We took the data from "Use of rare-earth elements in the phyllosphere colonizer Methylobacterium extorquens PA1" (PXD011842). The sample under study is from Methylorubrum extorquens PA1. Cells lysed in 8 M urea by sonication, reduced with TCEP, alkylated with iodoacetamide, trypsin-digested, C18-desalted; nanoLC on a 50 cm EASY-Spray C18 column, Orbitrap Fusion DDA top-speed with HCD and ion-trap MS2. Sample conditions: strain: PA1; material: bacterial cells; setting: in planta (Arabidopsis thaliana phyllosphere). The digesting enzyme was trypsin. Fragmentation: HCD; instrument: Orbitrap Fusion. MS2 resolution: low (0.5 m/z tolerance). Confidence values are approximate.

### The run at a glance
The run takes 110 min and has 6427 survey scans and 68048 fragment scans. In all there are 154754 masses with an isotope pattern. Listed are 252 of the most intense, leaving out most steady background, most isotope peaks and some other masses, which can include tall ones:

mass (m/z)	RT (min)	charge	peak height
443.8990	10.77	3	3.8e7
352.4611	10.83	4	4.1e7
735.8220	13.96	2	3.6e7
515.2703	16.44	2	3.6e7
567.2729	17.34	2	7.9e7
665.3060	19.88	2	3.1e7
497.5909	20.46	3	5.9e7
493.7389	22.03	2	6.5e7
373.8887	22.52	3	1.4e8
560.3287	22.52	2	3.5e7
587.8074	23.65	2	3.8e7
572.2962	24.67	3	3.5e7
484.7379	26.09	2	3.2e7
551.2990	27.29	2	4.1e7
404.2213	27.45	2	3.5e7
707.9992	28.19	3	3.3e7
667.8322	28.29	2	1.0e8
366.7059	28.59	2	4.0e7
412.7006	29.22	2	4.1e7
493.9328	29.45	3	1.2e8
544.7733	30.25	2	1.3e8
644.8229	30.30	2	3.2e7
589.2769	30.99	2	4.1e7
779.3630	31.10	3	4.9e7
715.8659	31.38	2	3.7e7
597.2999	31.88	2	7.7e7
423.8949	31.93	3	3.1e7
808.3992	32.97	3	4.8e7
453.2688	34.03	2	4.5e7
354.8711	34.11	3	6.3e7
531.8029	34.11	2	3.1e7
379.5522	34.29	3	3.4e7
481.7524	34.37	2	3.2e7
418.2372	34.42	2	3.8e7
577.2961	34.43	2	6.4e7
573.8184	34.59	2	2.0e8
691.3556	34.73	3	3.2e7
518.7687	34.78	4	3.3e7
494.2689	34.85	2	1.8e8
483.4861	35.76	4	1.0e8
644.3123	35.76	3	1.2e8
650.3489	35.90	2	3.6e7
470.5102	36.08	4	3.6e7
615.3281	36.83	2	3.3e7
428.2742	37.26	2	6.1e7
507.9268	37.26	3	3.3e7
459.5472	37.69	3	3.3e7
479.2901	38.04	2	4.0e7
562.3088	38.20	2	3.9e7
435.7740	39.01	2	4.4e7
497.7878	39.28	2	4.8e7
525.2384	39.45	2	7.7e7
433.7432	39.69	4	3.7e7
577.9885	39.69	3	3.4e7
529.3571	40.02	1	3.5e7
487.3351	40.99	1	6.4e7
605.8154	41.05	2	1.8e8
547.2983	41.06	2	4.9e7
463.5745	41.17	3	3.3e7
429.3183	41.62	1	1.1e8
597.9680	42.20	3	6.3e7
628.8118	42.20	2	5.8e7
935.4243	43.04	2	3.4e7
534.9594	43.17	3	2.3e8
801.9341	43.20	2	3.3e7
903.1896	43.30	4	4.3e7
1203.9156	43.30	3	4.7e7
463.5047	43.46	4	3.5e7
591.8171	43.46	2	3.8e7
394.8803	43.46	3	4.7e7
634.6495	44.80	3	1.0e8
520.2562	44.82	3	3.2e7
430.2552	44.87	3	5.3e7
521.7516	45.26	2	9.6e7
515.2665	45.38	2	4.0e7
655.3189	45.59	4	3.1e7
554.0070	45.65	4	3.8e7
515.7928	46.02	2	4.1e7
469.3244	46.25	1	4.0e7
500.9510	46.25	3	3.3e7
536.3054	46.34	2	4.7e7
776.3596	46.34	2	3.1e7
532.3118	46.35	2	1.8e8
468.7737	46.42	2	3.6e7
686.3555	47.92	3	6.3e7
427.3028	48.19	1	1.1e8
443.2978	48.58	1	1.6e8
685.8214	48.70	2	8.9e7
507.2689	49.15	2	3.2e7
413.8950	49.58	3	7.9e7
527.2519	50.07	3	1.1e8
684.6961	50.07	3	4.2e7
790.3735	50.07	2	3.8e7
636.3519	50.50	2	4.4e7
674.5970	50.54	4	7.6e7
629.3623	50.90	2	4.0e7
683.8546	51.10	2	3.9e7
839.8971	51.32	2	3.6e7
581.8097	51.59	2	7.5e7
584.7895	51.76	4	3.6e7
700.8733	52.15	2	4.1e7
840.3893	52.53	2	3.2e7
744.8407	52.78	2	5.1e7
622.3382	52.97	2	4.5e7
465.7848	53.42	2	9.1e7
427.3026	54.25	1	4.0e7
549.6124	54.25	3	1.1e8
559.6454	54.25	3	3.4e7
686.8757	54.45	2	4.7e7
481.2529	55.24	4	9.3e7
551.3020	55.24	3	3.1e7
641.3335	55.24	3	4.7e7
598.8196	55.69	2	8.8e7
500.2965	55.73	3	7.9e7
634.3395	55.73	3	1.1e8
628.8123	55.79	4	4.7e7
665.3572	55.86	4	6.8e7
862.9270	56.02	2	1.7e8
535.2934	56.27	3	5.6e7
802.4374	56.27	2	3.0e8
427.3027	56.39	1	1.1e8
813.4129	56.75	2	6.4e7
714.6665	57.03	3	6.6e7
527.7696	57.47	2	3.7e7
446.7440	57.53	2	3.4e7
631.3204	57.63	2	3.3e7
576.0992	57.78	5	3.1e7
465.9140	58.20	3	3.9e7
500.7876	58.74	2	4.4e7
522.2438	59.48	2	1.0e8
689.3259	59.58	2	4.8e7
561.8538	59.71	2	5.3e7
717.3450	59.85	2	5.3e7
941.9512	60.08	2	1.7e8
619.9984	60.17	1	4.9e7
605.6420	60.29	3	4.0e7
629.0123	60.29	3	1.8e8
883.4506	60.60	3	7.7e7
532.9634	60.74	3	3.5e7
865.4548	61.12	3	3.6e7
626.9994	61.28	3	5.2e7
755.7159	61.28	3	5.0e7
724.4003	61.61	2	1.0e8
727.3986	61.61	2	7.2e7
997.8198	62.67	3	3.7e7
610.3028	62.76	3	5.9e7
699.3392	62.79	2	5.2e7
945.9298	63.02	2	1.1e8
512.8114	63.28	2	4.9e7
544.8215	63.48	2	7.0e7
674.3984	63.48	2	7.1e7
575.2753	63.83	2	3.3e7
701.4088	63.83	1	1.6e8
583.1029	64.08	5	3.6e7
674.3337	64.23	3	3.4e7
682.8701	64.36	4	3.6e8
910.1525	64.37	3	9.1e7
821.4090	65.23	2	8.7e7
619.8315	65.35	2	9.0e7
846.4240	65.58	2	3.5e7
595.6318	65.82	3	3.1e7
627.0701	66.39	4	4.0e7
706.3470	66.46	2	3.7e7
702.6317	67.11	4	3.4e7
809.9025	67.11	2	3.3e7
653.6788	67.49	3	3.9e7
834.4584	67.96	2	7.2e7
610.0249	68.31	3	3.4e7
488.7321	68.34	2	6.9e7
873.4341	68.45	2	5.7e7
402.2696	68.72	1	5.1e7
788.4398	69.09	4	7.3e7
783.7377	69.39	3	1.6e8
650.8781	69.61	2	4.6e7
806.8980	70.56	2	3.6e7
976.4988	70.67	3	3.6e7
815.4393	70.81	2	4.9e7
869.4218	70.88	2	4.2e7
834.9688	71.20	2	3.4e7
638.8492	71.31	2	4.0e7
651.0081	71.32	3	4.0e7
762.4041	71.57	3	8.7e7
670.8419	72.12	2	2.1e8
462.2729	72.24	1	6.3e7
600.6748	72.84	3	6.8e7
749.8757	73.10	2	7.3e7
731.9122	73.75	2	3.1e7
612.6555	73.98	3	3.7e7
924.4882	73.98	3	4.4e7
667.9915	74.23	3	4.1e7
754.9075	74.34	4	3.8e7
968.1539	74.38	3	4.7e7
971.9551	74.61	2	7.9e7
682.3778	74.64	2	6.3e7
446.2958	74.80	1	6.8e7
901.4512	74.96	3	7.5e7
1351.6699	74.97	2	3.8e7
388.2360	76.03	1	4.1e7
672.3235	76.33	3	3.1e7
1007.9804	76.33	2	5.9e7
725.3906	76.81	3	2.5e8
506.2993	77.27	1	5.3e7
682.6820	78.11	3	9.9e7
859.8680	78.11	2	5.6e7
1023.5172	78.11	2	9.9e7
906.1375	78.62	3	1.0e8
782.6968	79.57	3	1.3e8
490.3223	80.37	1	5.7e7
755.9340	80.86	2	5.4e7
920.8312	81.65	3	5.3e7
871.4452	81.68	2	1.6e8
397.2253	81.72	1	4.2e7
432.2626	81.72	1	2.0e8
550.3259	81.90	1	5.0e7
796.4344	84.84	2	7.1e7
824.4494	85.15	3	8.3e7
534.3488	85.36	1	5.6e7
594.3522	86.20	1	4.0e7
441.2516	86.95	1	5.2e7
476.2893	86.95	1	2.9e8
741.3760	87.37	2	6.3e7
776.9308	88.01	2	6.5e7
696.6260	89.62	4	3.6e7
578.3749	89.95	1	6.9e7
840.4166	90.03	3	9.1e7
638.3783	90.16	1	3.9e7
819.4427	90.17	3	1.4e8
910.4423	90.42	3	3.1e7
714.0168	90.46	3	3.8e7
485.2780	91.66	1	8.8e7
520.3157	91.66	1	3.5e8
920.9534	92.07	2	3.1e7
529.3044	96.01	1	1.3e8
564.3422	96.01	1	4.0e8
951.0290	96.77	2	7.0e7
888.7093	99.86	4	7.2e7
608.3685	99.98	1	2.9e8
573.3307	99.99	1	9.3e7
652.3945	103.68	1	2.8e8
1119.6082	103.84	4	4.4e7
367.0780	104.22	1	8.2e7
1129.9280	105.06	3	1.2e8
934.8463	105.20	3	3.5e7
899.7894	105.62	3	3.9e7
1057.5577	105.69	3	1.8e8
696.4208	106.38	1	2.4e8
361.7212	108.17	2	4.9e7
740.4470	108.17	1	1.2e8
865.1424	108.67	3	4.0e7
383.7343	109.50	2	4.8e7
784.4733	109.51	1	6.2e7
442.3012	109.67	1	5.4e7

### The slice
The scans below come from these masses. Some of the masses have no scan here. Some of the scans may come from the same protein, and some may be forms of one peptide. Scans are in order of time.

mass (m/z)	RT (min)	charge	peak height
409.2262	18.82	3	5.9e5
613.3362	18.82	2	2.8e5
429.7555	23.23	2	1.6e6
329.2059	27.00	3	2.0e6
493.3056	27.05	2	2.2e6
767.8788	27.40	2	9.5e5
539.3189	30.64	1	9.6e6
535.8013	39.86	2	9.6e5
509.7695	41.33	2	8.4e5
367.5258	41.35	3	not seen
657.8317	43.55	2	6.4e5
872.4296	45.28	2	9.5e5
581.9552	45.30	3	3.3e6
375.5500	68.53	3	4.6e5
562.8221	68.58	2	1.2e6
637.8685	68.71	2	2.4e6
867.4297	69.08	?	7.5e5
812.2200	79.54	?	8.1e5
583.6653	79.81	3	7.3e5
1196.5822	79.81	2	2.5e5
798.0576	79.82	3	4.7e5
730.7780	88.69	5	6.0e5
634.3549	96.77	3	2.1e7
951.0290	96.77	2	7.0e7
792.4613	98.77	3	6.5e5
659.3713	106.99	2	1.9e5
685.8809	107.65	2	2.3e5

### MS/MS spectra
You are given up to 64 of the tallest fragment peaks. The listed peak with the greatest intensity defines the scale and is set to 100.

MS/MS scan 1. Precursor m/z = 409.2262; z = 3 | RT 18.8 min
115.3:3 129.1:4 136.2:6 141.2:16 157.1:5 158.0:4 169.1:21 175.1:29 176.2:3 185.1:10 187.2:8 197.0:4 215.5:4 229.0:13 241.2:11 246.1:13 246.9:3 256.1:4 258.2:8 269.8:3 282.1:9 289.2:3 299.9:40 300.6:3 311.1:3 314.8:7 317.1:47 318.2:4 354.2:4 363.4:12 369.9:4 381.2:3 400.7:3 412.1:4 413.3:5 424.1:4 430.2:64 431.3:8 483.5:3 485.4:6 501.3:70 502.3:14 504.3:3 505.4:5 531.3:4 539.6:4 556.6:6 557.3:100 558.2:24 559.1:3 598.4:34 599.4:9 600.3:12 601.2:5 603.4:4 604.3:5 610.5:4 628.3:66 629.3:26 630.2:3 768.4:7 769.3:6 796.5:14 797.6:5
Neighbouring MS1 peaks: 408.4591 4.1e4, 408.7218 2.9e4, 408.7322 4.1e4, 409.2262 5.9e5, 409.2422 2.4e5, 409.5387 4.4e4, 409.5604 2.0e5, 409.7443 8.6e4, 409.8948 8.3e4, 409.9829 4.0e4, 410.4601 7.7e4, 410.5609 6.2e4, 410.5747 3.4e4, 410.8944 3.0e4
Fragment matches:
- 175.1: y1
- 246.1: y2
- 317.1: y3
- 430.2: y4
- 501.3: y5
- 598.4: y6
- 299.9: y6 2+
- 258.2: b2
- 557.3: b5
- 628.3: b6
- 314.8: b6 2+
- 363.4: b7 2+
- 796.5: b8
- 157.1: y1-H2O
- 413.3: y4-NH3
- 431.3: y4 isotope
- 502.3: y5 isotope
- 558.2: b5 isotope
- 599.4: y6 isotope
- 629.3: b6 isotope
- 797.6: b8 isotope
Proposed sequence: TRPSDAPAIAAR [0.99]

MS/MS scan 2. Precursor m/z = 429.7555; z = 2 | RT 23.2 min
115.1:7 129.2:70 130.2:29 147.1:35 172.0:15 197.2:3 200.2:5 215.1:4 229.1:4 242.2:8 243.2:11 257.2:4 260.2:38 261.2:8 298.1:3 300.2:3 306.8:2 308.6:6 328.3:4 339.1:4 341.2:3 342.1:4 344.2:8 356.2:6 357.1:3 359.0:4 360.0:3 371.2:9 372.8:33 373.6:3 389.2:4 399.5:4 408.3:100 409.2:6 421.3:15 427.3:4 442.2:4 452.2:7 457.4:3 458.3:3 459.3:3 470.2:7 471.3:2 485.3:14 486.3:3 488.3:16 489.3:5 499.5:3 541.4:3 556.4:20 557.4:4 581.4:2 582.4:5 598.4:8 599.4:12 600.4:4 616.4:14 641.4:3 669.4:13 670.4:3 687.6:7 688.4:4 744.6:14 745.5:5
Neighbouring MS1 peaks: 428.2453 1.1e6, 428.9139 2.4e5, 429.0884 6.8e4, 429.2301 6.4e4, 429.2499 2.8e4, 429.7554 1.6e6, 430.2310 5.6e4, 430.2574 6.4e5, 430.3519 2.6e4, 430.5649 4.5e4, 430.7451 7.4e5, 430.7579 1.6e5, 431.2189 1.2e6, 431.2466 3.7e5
Fragment matches:
- 147.1: y1
- 260.2: y2
- 389.2: y3
- 488.3: y4
- 616.4: y5
- 744.6: y7
- 372.8: y7 2+
- 115.1: b1
- 172.0: b2
- 243.2: b3
- 371.2: b4
- 599.4: b6
- 129.2: y1-H2O
- 598.4: y5-H2O
- 669.4: y6-H2O
- 452.2: b5-H2O
- 581.4: b6-H2O
- 215.1: a3
- 489.3: y4 isotope
- 600.4: b6 isotope
- 745.5: y7 isotope
Proposed sequence: [+43.0058]-AGAKVELK [0.90]

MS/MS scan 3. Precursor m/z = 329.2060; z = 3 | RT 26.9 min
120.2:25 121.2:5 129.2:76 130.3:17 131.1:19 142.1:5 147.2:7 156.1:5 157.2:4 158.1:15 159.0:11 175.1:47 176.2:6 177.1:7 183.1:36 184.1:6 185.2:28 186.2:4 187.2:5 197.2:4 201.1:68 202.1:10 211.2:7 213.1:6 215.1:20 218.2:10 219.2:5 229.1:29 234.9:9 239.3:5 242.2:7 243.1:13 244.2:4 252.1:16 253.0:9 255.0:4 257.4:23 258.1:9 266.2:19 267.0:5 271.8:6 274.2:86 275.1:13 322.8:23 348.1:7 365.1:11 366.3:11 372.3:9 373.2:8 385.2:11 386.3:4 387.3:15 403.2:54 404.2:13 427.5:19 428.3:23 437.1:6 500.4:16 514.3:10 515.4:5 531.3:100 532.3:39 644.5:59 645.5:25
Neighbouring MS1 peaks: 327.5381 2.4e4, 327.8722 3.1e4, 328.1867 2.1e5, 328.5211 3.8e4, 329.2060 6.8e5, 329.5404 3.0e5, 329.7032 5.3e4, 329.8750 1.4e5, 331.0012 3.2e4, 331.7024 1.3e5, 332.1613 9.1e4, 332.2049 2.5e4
Fragment matches:
- 175.1: y1
- 274.2: y2
- 403.2: y3
- 531.3: y4
- 266.2: y4 2+
- 644.5: y5
- 322.8: y5 2+
- 372.3: y6 2+
- 243.1: b2
- 158.1: y1-NH3
- 385.2: y3-H2O
- 514.3: y4-NH3
- 215.1: a2
- 404.2: y3 isotope
- 515.4: y4-NH3 isotope
- 532.3: y4 isotope
- 645.5: y5 isotope
Proposed sequence: IEVIKEVR [0.99]

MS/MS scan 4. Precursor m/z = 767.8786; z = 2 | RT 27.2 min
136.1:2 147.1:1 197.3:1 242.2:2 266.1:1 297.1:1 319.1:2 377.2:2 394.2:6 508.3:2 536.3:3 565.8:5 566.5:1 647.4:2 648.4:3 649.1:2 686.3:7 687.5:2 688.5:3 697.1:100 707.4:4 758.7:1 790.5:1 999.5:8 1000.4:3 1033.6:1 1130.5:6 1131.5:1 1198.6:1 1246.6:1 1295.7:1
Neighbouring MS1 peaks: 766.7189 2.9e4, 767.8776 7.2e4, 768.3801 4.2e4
Fragment matches:
- 147.1: y1
- 686.3: y8
- 999.5: y11
- 648.4: y14 2+
- 697.1: y15 2+
- 536.3: b6
- 687.5: y8 isotope
- 1000.4: y11 isotope
Proposed sequence: AAPPAQPTDGPGGVGDK [0.90]

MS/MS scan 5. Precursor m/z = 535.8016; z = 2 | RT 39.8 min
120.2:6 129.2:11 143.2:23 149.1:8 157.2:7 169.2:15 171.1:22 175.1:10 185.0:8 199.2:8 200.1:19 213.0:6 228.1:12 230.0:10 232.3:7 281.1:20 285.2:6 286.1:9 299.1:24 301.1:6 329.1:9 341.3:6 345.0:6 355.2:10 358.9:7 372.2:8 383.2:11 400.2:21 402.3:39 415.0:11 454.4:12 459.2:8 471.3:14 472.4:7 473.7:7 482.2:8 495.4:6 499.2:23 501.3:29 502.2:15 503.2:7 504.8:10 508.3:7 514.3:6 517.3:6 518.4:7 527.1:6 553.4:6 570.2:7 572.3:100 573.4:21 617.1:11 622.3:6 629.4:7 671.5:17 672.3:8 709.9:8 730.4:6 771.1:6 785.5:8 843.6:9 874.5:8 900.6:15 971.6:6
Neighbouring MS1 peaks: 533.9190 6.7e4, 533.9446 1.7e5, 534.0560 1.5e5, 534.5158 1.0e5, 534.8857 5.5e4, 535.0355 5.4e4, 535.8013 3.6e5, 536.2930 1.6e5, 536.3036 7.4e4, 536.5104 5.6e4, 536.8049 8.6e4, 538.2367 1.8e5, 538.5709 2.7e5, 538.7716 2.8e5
Fragment matches:
- 175.1: y1
- 232.3: y2
- 402.3: y4
- 501.3: y5
- 572.3: y6
- 671.5: y7
- 785.5: y8
- 900.6: y9
- 971.6: y10
- 171.1: b2
- 286.1: b3
- 400.2: b4
- 499.2: b5
- 570.2: b6
- 157.2: y1-H2O
- 383.2: b4-NH3
- 482.2: b5-NH3
- 553.4: b6-NH3
- 143.2: a2
- 372.2: a4
- 573.4: y6 isotope
- 672.3: y7 isotope
Proposed sequence: VADNVAVGLGR [0.99]

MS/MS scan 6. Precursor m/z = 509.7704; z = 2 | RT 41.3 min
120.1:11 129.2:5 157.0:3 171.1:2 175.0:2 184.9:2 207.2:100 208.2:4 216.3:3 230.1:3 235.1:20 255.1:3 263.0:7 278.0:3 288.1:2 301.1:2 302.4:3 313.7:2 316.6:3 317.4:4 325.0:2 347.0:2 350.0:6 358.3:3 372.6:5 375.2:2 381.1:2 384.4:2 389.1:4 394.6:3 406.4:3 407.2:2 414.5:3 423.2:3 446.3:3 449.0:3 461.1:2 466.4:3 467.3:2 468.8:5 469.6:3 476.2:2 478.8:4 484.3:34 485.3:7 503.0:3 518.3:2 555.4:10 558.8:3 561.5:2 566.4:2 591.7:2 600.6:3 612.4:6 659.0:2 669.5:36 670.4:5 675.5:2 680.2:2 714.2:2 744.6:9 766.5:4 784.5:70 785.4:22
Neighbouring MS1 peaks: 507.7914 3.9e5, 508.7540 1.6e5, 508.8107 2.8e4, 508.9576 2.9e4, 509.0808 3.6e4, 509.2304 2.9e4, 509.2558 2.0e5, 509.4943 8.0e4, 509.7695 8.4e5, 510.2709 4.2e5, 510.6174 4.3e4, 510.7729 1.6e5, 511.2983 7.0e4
Fragment matches:
- 288.1: y2
- 484.3: y4
- 555.4: y5
- 612.4: y6
- 669.5: y7
- 784.5: y8
- 235.1: b2
- 407.2: b4
- 766.5: y8-H2O
- 389.1: b4-H2O
- 446.3: b5-H2O
- 207.2: a2
- 120.1: immonium F
- 485.3: y4 isotope
- 670.4: y7 isotope
- 785.4: y8 isotope
Proposed sequence: SFDGGAPVIR [0.99]

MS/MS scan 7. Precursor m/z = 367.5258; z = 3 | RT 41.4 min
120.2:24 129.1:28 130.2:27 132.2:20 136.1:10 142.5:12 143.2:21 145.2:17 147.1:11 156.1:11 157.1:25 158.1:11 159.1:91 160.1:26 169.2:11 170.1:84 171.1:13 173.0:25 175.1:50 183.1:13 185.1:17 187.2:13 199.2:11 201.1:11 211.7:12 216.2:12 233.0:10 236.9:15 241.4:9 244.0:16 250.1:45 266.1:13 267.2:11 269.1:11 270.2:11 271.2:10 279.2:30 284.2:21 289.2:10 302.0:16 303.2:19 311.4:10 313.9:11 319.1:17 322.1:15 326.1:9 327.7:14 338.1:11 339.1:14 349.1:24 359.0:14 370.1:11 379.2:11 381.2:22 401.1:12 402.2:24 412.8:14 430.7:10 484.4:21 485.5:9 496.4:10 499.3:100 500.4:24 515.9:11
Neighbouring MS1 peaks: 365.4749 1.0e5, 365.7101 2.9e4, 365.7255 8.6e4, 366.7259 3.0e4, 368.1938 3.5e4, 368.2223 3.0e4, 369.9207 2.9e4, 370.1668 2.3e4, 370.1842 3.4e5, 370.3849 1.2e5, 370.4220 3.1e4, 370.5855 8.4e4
Fragment matches:
- 175.1: y1
- 303.2: y2
- 402.2: y3
- 499.3: y4
- 250.1: y4 2+
- 244.0: b2
- 157.1: y1-H2O
- 159.1: immonium W
- 500.4: y4 isotope
Proposed sequence: WGDGWPVKR [0.80]; alternatively something else [0.20]

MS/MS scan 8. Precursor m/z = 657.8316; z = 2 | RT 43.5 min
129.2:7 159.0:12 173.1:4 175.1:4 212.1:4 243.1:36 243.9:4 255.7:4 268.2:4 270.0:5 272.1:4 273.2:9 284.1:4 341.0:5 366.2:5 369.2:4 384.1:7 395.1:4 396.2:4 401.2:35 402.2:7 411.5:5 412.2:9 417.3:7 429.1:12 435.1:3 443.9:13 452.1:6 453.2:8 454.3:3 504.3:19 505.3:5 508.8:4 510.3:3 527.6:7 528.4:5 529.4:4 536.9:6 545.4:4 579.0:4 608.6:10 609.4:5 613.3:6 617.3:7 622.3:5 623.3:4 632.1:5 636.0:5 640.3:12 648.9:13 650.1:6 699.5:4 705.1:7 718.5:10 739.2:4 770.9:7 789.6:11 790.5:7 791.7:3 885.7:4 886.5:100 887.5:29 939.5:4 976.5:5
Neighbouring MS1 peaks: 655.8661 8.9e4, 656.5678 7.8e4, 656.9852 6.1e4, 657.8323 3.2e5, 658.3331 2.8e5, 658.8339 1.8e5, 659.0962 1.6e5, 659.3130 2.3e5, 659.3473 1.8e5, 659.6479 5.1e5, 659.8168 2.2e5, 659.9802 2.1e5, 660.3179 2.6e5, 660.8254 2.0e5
Fragment matches:
- 175.1: y1
- 417.3: y4
- 504.3: y5
- 617.3: y6
- 718.5: y7
- 789.6: y8
- 886.5: y9
- 443.9: y9 2+
- 129.2: b2
- 243.1: b3
- 429.1: b4
- 412.2: b4-NH3
- 401.2: a4
- 648.9: parent-H2O 2+
- 159.0: immonium W
- 505.3: y5 isotope
- 790.5: y8 isotope
- 887.5: y9 isotope
Proposed sequence: AGNWPATLSGGQR [0.99]

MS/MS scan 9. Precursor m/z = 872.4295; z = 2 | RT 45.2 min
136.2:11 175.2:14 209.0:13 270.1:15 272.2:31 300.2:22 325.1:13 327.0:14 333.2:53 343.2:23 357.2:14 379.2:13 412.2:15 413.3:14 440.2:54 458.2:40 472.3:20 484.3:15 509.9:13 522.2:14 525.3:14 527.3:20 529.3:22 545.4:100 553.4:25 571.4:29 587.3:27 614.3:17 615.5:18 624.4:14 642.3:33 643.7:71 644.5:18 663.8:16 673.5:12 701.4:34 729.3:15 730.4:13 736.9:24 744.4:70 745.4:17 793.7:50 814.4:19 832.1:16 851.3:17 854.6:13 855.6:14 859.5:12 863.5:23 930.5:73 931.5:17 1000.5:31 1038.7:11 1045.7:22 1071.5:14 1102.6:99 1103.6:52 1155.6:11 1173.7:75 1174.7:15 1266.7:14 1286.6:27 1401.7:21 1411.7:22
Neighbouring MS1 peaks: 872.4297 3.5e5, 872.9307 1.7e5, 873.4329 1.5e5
Fragment matches:
- 175.2: y1
- 333.2: y3
- 545.4: y5
- 673.5: y6
- 744.4: y7
- 859.5: y8
- 930.5: y9
- 1102.6: y11
- 1173.7: y12
- 587.3: y12 2+
- 1286.6: y13
- 643.7: y13 2+
- 1401.7: y14
- 701.4: y14 2+
- 736.9: y15 2+
- 793.7: y16 2+
- 272.2: b3
- 343.2: b4
- 458.2: b5
- 571.4: b6
- 642.3: b7
- 814.4: b9
- 1000.5: b11
- 1071.5: b12
- 1411.7: b15
- 527.3: y5-H2O
- 325.1: b4-H2O
- 440.2: b5-H2O
- 553.4: b6-H2O
- 624.4: b7-H2O
- 863.5: parent-H2O 2+
- 745.4: y7 isotope
- 931.5: y9 isotope
- 1103.6: y11 isotope
- 1174.7: y12 isotope
Proposed sequence: SALADLAGDADAKPDTGR [0.99]

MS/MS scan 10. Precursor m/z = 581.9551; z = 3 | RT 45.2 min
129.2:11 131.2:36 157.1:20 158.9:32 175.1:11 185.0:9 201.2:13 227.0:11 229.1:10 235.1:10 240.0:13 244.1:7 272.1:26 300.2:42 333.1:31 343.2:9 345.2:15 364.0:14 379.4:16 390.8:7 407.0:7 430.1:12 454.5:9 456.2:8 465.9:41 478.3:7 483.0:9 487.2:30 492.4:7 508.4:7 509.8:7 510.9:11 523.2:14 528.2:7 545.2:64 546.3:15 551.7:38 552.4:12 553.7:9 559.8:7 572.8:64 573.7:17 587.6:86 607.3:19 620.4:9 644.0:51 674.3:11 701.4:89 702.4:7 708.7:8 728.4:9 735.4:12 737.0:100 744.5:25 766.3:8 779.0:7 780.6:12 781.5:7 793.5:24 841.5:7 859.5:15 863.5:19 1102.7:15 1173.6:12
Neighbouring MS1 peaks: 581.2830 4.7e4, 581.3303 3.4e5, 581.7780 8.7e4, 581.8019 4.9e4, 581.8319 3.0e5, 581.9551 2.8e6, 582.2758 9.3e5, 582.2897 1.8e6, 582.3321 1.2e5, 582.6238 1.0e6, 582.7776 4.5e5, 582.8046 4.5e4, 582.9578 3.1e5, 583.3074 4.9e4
The same neutral mass as scan 9, in a different charge state and at about the same time. The peaks in common include that scan's y8, y11, y12, y12 2+, y13 2+, y14 2+, y15 2+ and y16 2+.
Fragment matches:
- 175.1: y1
- 333.1: y3
- 545.2: y5
- 744.5: y7
- 859.5: y8
- 465.9: y9 2+
- 523.2: y10 2+
- 1102.7: y11
- 551.7: y11 2+
- 1173.6: y12
- 587.6: y12 2+
- 644.0: y13 2+
- 701.4: y14 2+
- 737.0: y15 2+
- 793.5: y16 2+
- 158.9: b2
- 272.1: b3
- 343.2: b4
- 157.1: y1-H2O
- 528.2: y5-NH3
- 841.5: y8-H2O
- 131.2: a2
- 244.1: a3
- 546.3: y5 isotope
Proposed sequence: SALADLAGDADAKPDTGR [0.99]

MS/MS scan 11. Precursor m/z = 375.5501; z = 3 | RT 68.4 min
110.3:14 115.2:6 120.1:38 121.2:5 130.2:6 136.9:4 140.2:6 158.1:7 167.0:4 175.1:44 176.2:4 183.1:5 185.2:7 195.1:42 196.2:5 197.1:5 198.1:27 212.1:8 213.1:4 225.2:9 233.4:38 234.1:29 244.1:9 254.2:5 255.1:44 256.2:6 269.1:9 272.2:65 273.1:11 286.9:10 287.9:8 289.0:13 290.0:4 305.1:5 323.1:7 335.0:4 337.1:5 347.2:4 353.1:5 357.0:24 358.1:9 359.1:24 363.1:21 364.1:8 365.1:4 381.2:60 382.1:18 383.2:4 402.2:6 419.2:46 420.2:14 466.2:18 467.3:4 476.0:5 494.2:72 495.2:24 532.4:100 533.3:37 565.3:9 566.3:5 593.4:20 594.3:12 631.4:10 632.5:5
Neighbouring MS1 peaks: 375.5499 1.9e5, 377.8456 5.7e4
Fragment matches:
- 175.1: y1
- 272.2: y2
- 419.2: y3
- 532.4: y4
- 631.4: y5
- 195.1: b2
- 381.2: b3
- 593.4: b5
- 158.1: y1-NH3
- 254.2: y2-H2O
- 255.1: y2-NH3
- 402.2: y3-NH3
- 363.1: b3-H2O
- 353.1: a3
- 466.2: y7 2+ or a4
- 494.2: b4 or y8 2+
- 120.1: immonium F
- 382.1: b3 isotope
- 420.2: y3 isotope
- 533.3: y4 isotope
- 632.5: y5 isotope
Proposed sequence: HGWLVLFPR [0.99]

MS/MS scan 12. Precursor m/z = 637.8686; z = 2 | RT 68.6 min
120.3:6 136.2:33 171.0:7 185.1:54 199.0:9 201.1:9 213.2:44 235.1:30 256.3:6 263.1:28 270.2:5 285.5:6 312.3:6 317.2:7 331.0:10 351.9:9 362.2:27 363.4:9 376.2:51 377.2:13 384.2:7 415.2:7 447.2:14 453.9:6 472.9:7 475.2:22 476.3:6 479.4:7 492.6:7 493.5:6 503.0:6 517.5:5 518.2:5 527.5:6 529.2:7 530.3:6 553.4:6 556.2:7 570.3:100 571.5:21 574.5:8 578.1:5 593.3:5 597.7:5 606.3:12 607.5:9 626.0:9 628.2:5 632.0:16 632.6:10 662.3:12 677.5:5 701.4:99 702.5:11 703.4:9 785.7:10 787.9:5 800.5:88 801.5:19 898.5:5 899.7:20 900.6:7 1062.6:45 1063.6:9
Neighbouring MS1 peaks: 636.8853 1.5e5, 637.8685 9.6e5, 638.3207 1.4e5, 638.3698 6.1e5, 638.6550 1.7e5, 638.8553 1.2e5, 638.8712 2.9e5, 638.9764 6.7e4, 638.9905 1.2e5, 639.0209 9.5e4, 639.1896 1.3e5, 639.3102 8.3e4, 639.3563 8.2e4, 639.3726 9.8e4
Fragment matches:
- 570.3: y6
- 701.4: y7
- 800.5: y8
- 899.7: y9
- 1062.6: y10
- 213.2: b2
- 376.2: b3
- 475.2: b4
- 574.5: b5
- 553.4: y6-NH3
- 898.5: b9-H2O
- 185.1: a2
- 677.5: a6
- 136.2: immonium Y
- 377.2: b3 isotope
- 476.3: b4 isotope
- 571.5: y6 isotope
- 702.5: y7 isotope
- 801.5: y8 isotope
- 900.6: y9 isotope
- 1063.6: y10 isotope
Proposed sequence: LVYVVMPGGIAR [0.99]

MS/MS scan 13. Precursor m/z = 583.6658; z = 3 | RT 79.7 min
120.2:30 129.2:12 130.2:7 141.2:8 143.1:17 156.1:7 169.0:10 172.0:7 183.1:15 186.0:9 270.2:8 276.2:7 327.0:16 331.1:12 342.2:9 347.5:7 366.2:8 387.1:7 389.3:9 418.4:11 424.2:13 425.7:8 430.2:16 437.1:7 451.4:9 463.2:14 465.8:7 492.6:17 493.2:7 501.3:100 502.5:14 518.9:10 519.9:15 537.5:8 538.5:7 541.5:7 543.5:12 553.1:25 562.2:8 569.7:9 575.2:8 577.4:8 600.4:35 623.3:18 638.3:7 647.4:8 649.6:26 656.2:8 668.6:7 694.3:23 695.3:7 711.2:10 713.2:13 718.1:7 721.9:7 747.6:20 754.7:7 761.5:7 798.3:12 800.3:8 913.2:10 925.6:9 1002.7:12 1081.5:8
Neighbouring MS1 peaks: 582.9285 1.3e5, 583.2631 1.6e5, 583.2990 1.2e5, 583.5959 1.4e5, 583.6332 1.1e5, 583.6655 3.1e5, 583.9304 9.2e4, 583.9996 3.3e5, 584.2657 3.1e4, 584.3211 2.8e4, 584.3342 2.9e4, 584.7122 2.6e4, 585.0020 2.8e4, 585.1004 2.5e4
Fragment matches:
- 331.1: y3
- 430.2: y4
- 501.3: y5
- 600.4: y6
- 747.6: y7
- 649.6: b6
- 1002.7: b10
- 143.1: a2
- 120.2: immonium F
Proposed sequence: GLDLHIPAGQFVAVVGR [0.90]

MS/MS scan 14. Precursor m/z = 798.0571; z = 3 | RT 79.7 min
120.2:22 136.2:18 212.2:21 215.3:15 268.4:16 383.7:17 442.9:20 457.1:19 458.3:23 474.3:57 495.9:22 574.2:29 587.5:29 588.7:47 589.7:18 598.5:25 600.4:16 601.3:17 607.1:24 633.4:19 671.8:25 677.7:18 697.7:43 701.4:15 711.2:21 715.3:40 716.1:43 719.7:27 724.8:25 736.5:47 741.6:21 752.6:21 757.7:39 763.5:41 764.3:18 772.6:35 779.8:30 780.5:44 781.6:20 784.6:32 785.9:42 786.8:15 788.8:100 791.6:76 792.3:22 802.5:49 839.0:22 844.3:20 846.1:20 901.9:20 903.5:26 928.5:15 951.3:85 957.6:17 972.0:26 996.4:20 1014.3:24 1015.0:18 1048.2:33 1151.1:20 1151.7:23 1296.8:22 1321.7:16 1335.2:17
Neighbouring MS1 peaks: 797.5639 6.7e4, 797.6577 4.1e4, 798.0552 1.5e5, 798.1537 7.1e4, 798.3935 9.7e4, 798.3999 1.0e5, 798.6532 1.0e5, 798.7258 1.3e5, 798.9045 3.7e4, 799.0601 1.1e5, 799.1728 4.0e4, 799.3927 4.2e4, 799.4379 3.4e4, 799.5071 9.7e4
Fragment matches:
- 474.3: y4
- 587.5: y5
- 715.3: y6
- 802.5: y7
- 901.9: y17 2+
- 1048.2: b10
- 588.7: b11 2+
- 903.5: b17 2+
- 844.3: b8-H2O
- 951.3: b18-H2O 2+
- 792.3: parent-H2O 3+
Proposed sequence: WSADMALSGEQTTLVSQINNAR [0.90]

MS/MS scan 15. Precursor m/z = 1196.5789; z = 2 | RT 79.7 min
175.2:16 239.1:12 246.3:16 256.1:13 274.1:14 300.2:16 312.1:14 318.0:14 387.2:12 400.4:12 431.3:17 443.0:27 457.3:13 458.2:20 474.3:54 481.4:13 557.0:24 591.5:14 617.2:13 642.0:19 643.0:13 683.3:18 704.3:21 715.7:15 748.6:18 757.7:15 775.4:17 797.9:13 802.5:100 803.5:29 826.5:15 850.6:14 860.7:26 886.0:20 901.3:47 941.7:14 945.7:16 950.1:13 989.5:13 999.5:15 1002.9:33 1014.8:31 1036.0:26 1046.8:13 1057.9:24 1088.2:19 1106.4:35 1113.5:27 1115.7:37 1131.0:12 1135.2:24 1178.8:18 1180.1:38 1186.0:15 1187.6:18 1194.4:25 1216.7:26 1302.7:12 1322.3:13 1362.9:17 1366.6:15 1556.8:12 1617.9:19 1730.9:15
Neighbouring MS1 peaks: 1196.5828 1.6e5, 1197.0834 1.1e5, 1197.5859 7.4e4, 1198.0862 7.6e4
Fragment matches:
- 175.2: y1
- 474.3: y4
- 802.5: y7
- 1014.8: y9
- 1115.7: y10
- 1216.7: y11
- 1617.9: y15
- 1730.9: y16
- 274.1: b2
- 775.4: b7
- 457.3: y4-NH3
- 256.1: b2-H2O
- 246.3: y2 or a2
- 1187.6: parent-H2O 2+
- 803.5: y7 isotope
Proposed sequence: WSADMALSGEQTTLVSQINNAR [0.99]

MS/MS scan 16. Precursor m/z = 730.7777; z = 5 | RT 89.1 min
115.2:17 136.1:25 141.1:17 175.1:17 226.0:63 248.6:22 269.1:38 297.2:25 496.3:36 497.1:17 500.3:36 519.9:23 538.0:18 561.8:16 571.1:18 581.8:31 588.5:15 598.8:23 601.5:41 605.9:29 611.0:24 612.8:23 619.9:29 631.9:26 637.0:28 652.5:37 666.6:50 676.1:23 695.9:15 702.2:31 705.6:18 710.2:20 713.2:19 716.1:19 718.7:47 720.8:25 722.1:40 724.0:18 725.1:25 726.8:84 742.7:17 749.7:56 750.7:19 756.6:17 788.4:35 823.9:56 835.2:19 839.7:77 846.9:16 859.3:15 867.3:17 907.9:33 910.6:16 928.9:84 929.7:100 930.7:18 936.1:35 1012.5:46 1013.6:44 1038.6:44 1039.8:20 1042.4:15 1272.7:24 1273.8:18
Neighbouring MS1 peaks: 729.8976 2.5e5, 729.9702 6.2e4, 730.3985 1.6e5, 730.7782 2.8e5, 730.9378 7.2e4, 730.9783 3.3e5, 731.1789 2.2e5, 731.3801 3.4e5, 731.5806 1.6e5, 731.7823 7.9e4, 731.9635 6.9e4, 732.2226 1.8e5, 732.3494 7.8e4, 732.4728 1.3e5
Fragment matches:
- 175.1: y1
- 496.3: y4
- 248.6: y4 2+
- 910.6: y7
- 1038.6: y9
- 519.9: y9 2+
- 601.5: y10 2+
- 1272.7: y11
- 749.7: y13 2+
- 226.0: b3
- 297.2: b4
- 907.9: b18 2+
- 936.1: b19 2+
- 718.7: b22 3+
- 136.1: immonium Y
- 1039.8: y9 isotope
- 1273.8: y11 isotope
Proposed sequence: AGPAPEGGRPVAVFLHAWGAPNPQAYGAWIDHLAR [0.99]

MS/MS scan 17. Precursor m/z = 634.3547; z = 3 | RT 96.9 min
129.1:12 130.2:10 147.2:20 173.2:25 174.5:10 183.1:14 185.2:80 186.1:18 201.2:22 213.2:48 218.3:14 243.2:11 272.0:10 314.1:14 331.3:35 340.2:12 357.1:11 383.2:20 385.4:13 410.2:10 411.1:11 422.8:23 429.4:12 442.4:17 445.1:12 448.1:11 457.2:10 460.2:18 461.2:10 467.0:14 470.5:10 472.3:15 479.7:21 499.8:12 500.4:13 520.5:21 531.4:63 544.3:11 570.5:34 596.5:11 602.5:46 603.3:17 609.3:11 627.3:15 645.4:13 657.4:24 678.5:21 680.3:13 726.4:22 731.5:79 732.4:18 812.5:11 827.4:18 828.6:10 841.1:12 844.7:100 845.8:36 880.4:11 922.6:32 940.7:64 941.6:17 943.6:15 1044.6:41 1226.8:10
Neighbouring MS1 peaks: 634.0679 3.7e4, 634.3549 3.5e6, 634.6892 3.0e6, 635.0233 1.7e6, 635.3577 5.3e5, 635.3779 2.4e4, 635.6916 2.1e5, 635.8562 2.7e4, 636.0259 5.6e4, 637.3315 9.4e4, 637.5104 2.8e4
Fragment matches:
- 147.2: y1
- 218.3: y2
- 331.3: y3
- 460.2: y4
- 531.4: y5
- 602.5: y6
- 731.5: y7
- 844.7: y8
- 943.6: y9
- 472.3: y9 2+
- 1044.6: y10
- 213.2: b2
- 457.2: b4
- 570.5: b5
- 657.4: b6
- 129.1: y1-H2O
- 201.2: y2-NH3
- 442.4: y4-H2O
- 726.4: b7-H2O
- 520.5: b10-H2O 2+
- 185.2: a2
- 429.4: a4 or b8 2+
- 603.3: y6 isotope
- 732.4: y7 isotope
- 845.8: y8 isotope
Proposed sequence: IVEDLSSLTVLEAAELAK [0.99]

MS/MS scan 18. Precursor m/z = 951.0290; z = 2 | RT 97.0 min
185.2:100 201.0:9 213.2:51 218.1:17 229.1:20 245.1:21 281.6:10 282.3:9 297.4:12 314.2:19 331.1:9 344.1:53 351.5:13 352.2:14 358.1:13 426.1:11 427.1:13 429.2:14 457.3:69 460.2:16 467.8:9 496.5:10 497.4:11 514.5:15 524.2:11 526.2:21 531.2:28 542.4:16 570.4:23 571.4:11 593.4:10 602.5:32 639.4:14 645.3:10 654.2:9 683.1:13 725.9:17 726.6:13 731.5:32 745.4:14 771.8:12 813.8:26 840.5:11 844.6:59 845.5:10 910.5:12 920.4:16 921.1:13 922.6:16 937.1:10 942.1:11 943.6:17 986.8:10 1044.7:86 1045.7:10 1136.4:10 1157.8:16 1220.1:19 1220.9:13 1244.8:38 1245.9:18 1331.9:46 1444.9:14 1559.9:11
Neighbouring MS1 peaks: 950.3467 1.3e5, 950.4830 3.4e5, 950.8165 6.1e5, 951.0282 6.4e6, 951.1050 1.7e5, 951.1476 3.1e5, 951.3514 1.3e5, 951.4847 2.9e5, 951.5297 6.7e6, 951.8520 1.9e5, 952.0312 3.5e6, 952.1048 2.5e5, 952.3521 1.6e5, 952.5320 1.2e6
The same neutral mass as scan 17, at another charge and at about the same time. Shared peaks include that scan's b4, b5, y2, y6, y7, y8, y9 and y10.
Fragment matches:
- 218.1: y2
- 602.5: y6
- 731.5: y7
- 844.6: y8
- 943.6: y9
- 1044.7: y10
- 1157.8: y11
- 1244.8: y12
- 1331.9: y13
- 1444.9: y14
- 1559.9: y15
- 213.2: b2
- 457.3: b4
- 570.4: b5
- 639.4: b6-H2O
- 185.2: a2
- 429.2: a4
- 542.4: a5
- 314.2: a3 or y3-NH3
- 942.1: parent-H2O 2+
- 571.4: b5 isotope
- 845.5: y8 isotope
- 1045.7: y10 isotope
- 1245.9: y12 isotope
Proposed sequence: IVEDLSSLTVLEAAELAK [0.99]

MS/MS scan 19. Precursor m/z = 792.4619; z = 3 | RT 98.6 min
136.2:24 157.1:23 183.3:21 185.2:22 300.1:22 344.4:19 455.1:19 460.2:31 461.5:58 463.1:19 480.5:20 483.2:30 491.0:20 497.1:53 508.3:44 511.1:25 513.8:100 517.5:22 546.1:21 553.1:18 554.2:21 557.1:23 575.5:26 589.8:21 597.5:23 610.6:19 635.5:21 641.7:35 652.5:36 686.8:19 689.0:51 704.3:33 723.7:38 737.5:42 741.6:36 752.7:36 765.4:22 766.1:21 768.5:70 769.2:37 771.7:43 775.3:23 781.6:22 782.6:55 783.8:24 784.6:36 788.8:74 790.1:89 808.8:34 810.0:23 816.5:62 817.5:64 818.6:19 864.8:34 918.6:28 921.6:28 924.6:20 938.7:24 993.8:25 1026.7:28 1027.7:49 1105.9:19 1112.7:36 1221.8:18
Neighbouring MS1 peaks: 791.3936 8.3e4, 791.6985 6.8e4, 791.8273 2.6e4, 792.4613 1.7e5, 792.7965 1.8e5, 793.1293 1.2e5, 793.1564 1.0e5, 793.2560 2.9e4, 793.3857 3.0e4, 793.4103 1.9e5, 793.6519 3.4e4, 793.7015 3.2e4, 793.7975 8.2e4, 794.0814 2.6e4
Fragment matches:
- 460.2: y4
- 575.5: y5
- 816.5: y8
- 1026.7: y10
- 513.8: y10 2+
- 784.6: y15 2+
- 769.2: y22 3+
- 185.2: b2
- 921.6: b9
- 461.5: b9 2+
- 497.1: b10 2+
- 1105.9: b11
- 157.1: a2 or y1-H2O
- 808.8: b16 2+ or b8
Proposed sequence: ALVSRPALLALDEPLGALDALTR [0.98]

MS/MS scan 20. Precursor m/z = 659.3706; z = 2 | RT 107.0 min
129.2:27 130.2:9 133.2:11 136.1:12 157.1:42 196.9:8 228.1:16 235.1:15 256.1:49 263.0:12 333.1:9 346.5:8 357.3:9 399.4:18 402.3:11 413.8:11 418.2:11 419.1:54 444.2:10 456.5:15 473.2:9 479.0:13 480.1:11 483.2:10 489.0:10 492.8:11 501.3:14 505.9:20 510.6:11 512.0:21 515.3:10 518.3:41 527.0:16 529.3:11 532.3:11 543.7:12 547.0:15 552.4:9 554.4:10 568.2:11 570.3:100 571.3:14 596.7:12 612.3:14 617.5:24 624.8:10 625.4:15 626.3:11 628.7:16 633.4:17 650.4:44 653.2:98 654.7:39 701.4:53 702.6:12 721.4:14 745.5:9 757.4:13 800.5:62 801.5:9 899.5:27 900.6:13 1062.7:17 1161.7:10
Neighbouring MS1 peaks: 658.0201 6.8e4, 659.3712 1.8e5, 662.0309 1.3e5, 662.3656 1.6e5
Compared with scan 12, this peptide measures about 43.00 Da heavier. The peaks in common include scan 12's y6, y7, y8, y9 and y10. Shifted by that mass: that scan's b2 to 256.1, b3 to 419.1, b4 to 518.3, b5 to 617.5.
Fragment matches:
- 473.2: y5
- 570.3: y6
- 701.4: y7
- 800.5: y8
- 899.5: y9
- 1062.7: y10
- 1161.7: y11
- 157.1: b1
- 256.1: b2
- 419.1: b3
- 518.3: b4
- 617.5: b5
- 129.2: a1
- 228.1: a2 or y2-H2O
- 650.4: parent-H2O 2+
- 136.1: immonium Y
- 571.3: y6 isotope
- 702.6: y7 isotope
- 801.5: y8 isotope
- 900.6: y9 isotope
Proposed sequence: [+43.0058]-LVYVVMPGGIAR [0.90]

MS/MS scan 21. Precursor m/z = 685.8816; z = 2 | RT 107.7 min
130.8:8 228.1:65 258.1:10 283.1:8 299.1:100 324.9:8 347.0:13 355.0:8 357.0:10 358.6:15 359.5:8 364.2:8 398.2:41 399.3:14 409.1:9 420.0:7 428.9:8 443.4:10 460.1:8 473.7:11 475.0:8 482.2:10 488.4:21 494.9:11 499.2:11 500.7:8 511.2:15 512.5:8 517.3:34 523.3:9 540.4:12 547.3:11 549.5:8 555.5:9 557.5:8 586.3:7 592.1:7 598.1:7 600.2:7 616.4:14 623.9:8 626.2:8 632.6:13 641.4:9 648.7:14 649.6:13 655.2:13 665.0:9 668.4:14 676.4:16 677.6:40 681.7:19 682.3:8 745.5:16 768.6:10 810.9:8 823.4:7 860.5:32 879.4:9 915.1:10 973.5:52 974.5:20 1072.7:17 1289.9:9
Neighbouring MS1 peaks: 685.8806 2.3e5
Fragment matches:
- 347.0: y3
- 460.1: y4
- 517.3: y5
- 616.4: y6
- 745.5: y7
- 860.5: y8
- 973.5: y9
- 1072.7: y10
- 228.1: b2
- 299.1: b3
- 398.2: b4
- 511.2: b5
- 626.2: b6
- 258.1: y2-H2O
- 499.2: y5-H2O
- 399.3: b4 isotope
- 974.5: y9 isotope
Proposed sequence: [+43.0058]-ALAVLDEVGLAEK [0.90]

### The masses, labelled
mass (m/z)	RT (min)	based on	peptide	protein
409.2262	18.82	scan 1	TRPSDAPAIAAR	Alpha/beta hydrolase (A0A2N9AND5)
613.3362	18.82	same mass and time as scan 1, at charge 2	TRPSDAPAIAAR	Alpha/beta hydrolase (A0A2N9AND5)
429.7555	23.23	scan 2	[+43.0058]-AGAKVELK	rplL
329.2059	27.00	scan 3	IEVIKEVR	rplL
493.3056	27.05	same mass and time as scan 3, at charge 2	IEVIKEVR	rplL
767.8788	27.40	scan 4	AAPPAQPTDGPGGVGDK	Alpha/beta hydrolase (A0A2N9AND5)
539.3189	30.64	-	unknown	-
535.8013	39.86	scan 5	VADNVAVGLGR	ATP-binding cassette domain-containing protein (A0AAX3WAJ1)
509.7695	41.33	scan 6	SFDGGAPVIR	ATP-binding cassette domain-containing protein (A0AAX3WAJ1)
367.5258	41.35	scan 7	WGDGWPVKR (uncertain)	Alpha/beta hydrolase (A0A2N9AND5), if the peptide is right
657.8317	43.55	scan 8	AGNWPATLSGGQR	ATP-binding cassette domain-containing protein (A0AAX3WAJ1)
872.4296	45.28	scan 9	SALADLAGDADAKPDTGR	Alpha/beta hydrolase (A0A2N9AND5)
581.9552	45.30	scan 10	SALADLAGDADAKPDTGR	Alpha/beta hydrolase (A0A2N9AND5)
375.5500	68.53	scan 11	HGWLVLFPR	Alpha/beta hydrolase (A0A2N9AND5)
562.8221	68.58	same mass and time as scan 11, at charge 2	HGWLVLFPR	Alpha/beta hydrolase (A0A2N9AND5)
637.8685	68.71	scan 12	LVYVVMPGGIAR	Alpha/beta hydrolase (A0A2N9AND5)
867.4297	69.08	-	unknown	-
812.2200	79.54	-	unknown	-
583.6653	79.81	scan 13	GLDLHIPAGQFVAVVGR	ATP-binding cassette domain-containing protein (A0AAX3WAJ1)
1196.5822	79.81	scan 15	WSADMALSGEQTTLVSQINNAR	Alpha/beta hydrolase (A0A2N9AND5)
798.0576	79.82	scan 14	WSADMALSGEQTTLVSQINNAR	Alpha/beta hydrolase (A0A2N9AND5)
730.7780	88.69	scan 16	AGPAPEGGRPVAVFLHAWGAPNPQAYGAWIDHLAR	Alpha/beta hydrolase (A0A2N9AND5)
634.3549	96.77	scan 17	IVEDLSSLTVLEAAELAK	rplL
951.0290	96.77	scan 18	IVEDLSSLTVLEAAELAK	rplL
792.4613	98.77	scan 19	ALVSRPALLALDEPLGALDALTR	ATP-binding cassette domain-containing protein (A0AAX3WAJ1)
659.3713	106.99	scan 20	[+43.0058]-LVYVVMPGGIAR	Alpha/beta hydrolase (A0A2N9AND5)
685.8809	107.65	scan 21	[+43.0058]-ALAVLDEVGLAEK	ATP-binding cassette domain-containing protein (A0AAX3WAJ1)

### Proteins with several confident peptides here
- Scans 1, 4, 9, 10, 11, 12, 14, 15, 16 and 20: 7 peptides of Alpha/beta hydrolase (TK0001_2256, A0A2N9AND5, Methylorubrum extorquens). These scans cover residues 30-46, 68-111, 118-129, 133-150, 180-191 and 293-314 of its 380 residues. Scan 7 may belong here too.
- Scans 2, 3, 17 and 18: 3 peptides of Large ribosomal subunit protein bL12 (rplL, A9W8N7, Methylorubrum extorquens). These scans cover residues 7-24, 71-78 and 118-125 of its 125 residues.
- Scans 5, 6, 8, 13, 19 and 21: 6 peptides of ATP-binding cassette domain-containing protein (KEC54_18735, A0AAX3WAJ1, Methylorubrum extorquens). These scans cover residues 31-57, 109-119, 130-155 and 163-185 of its 263 residues.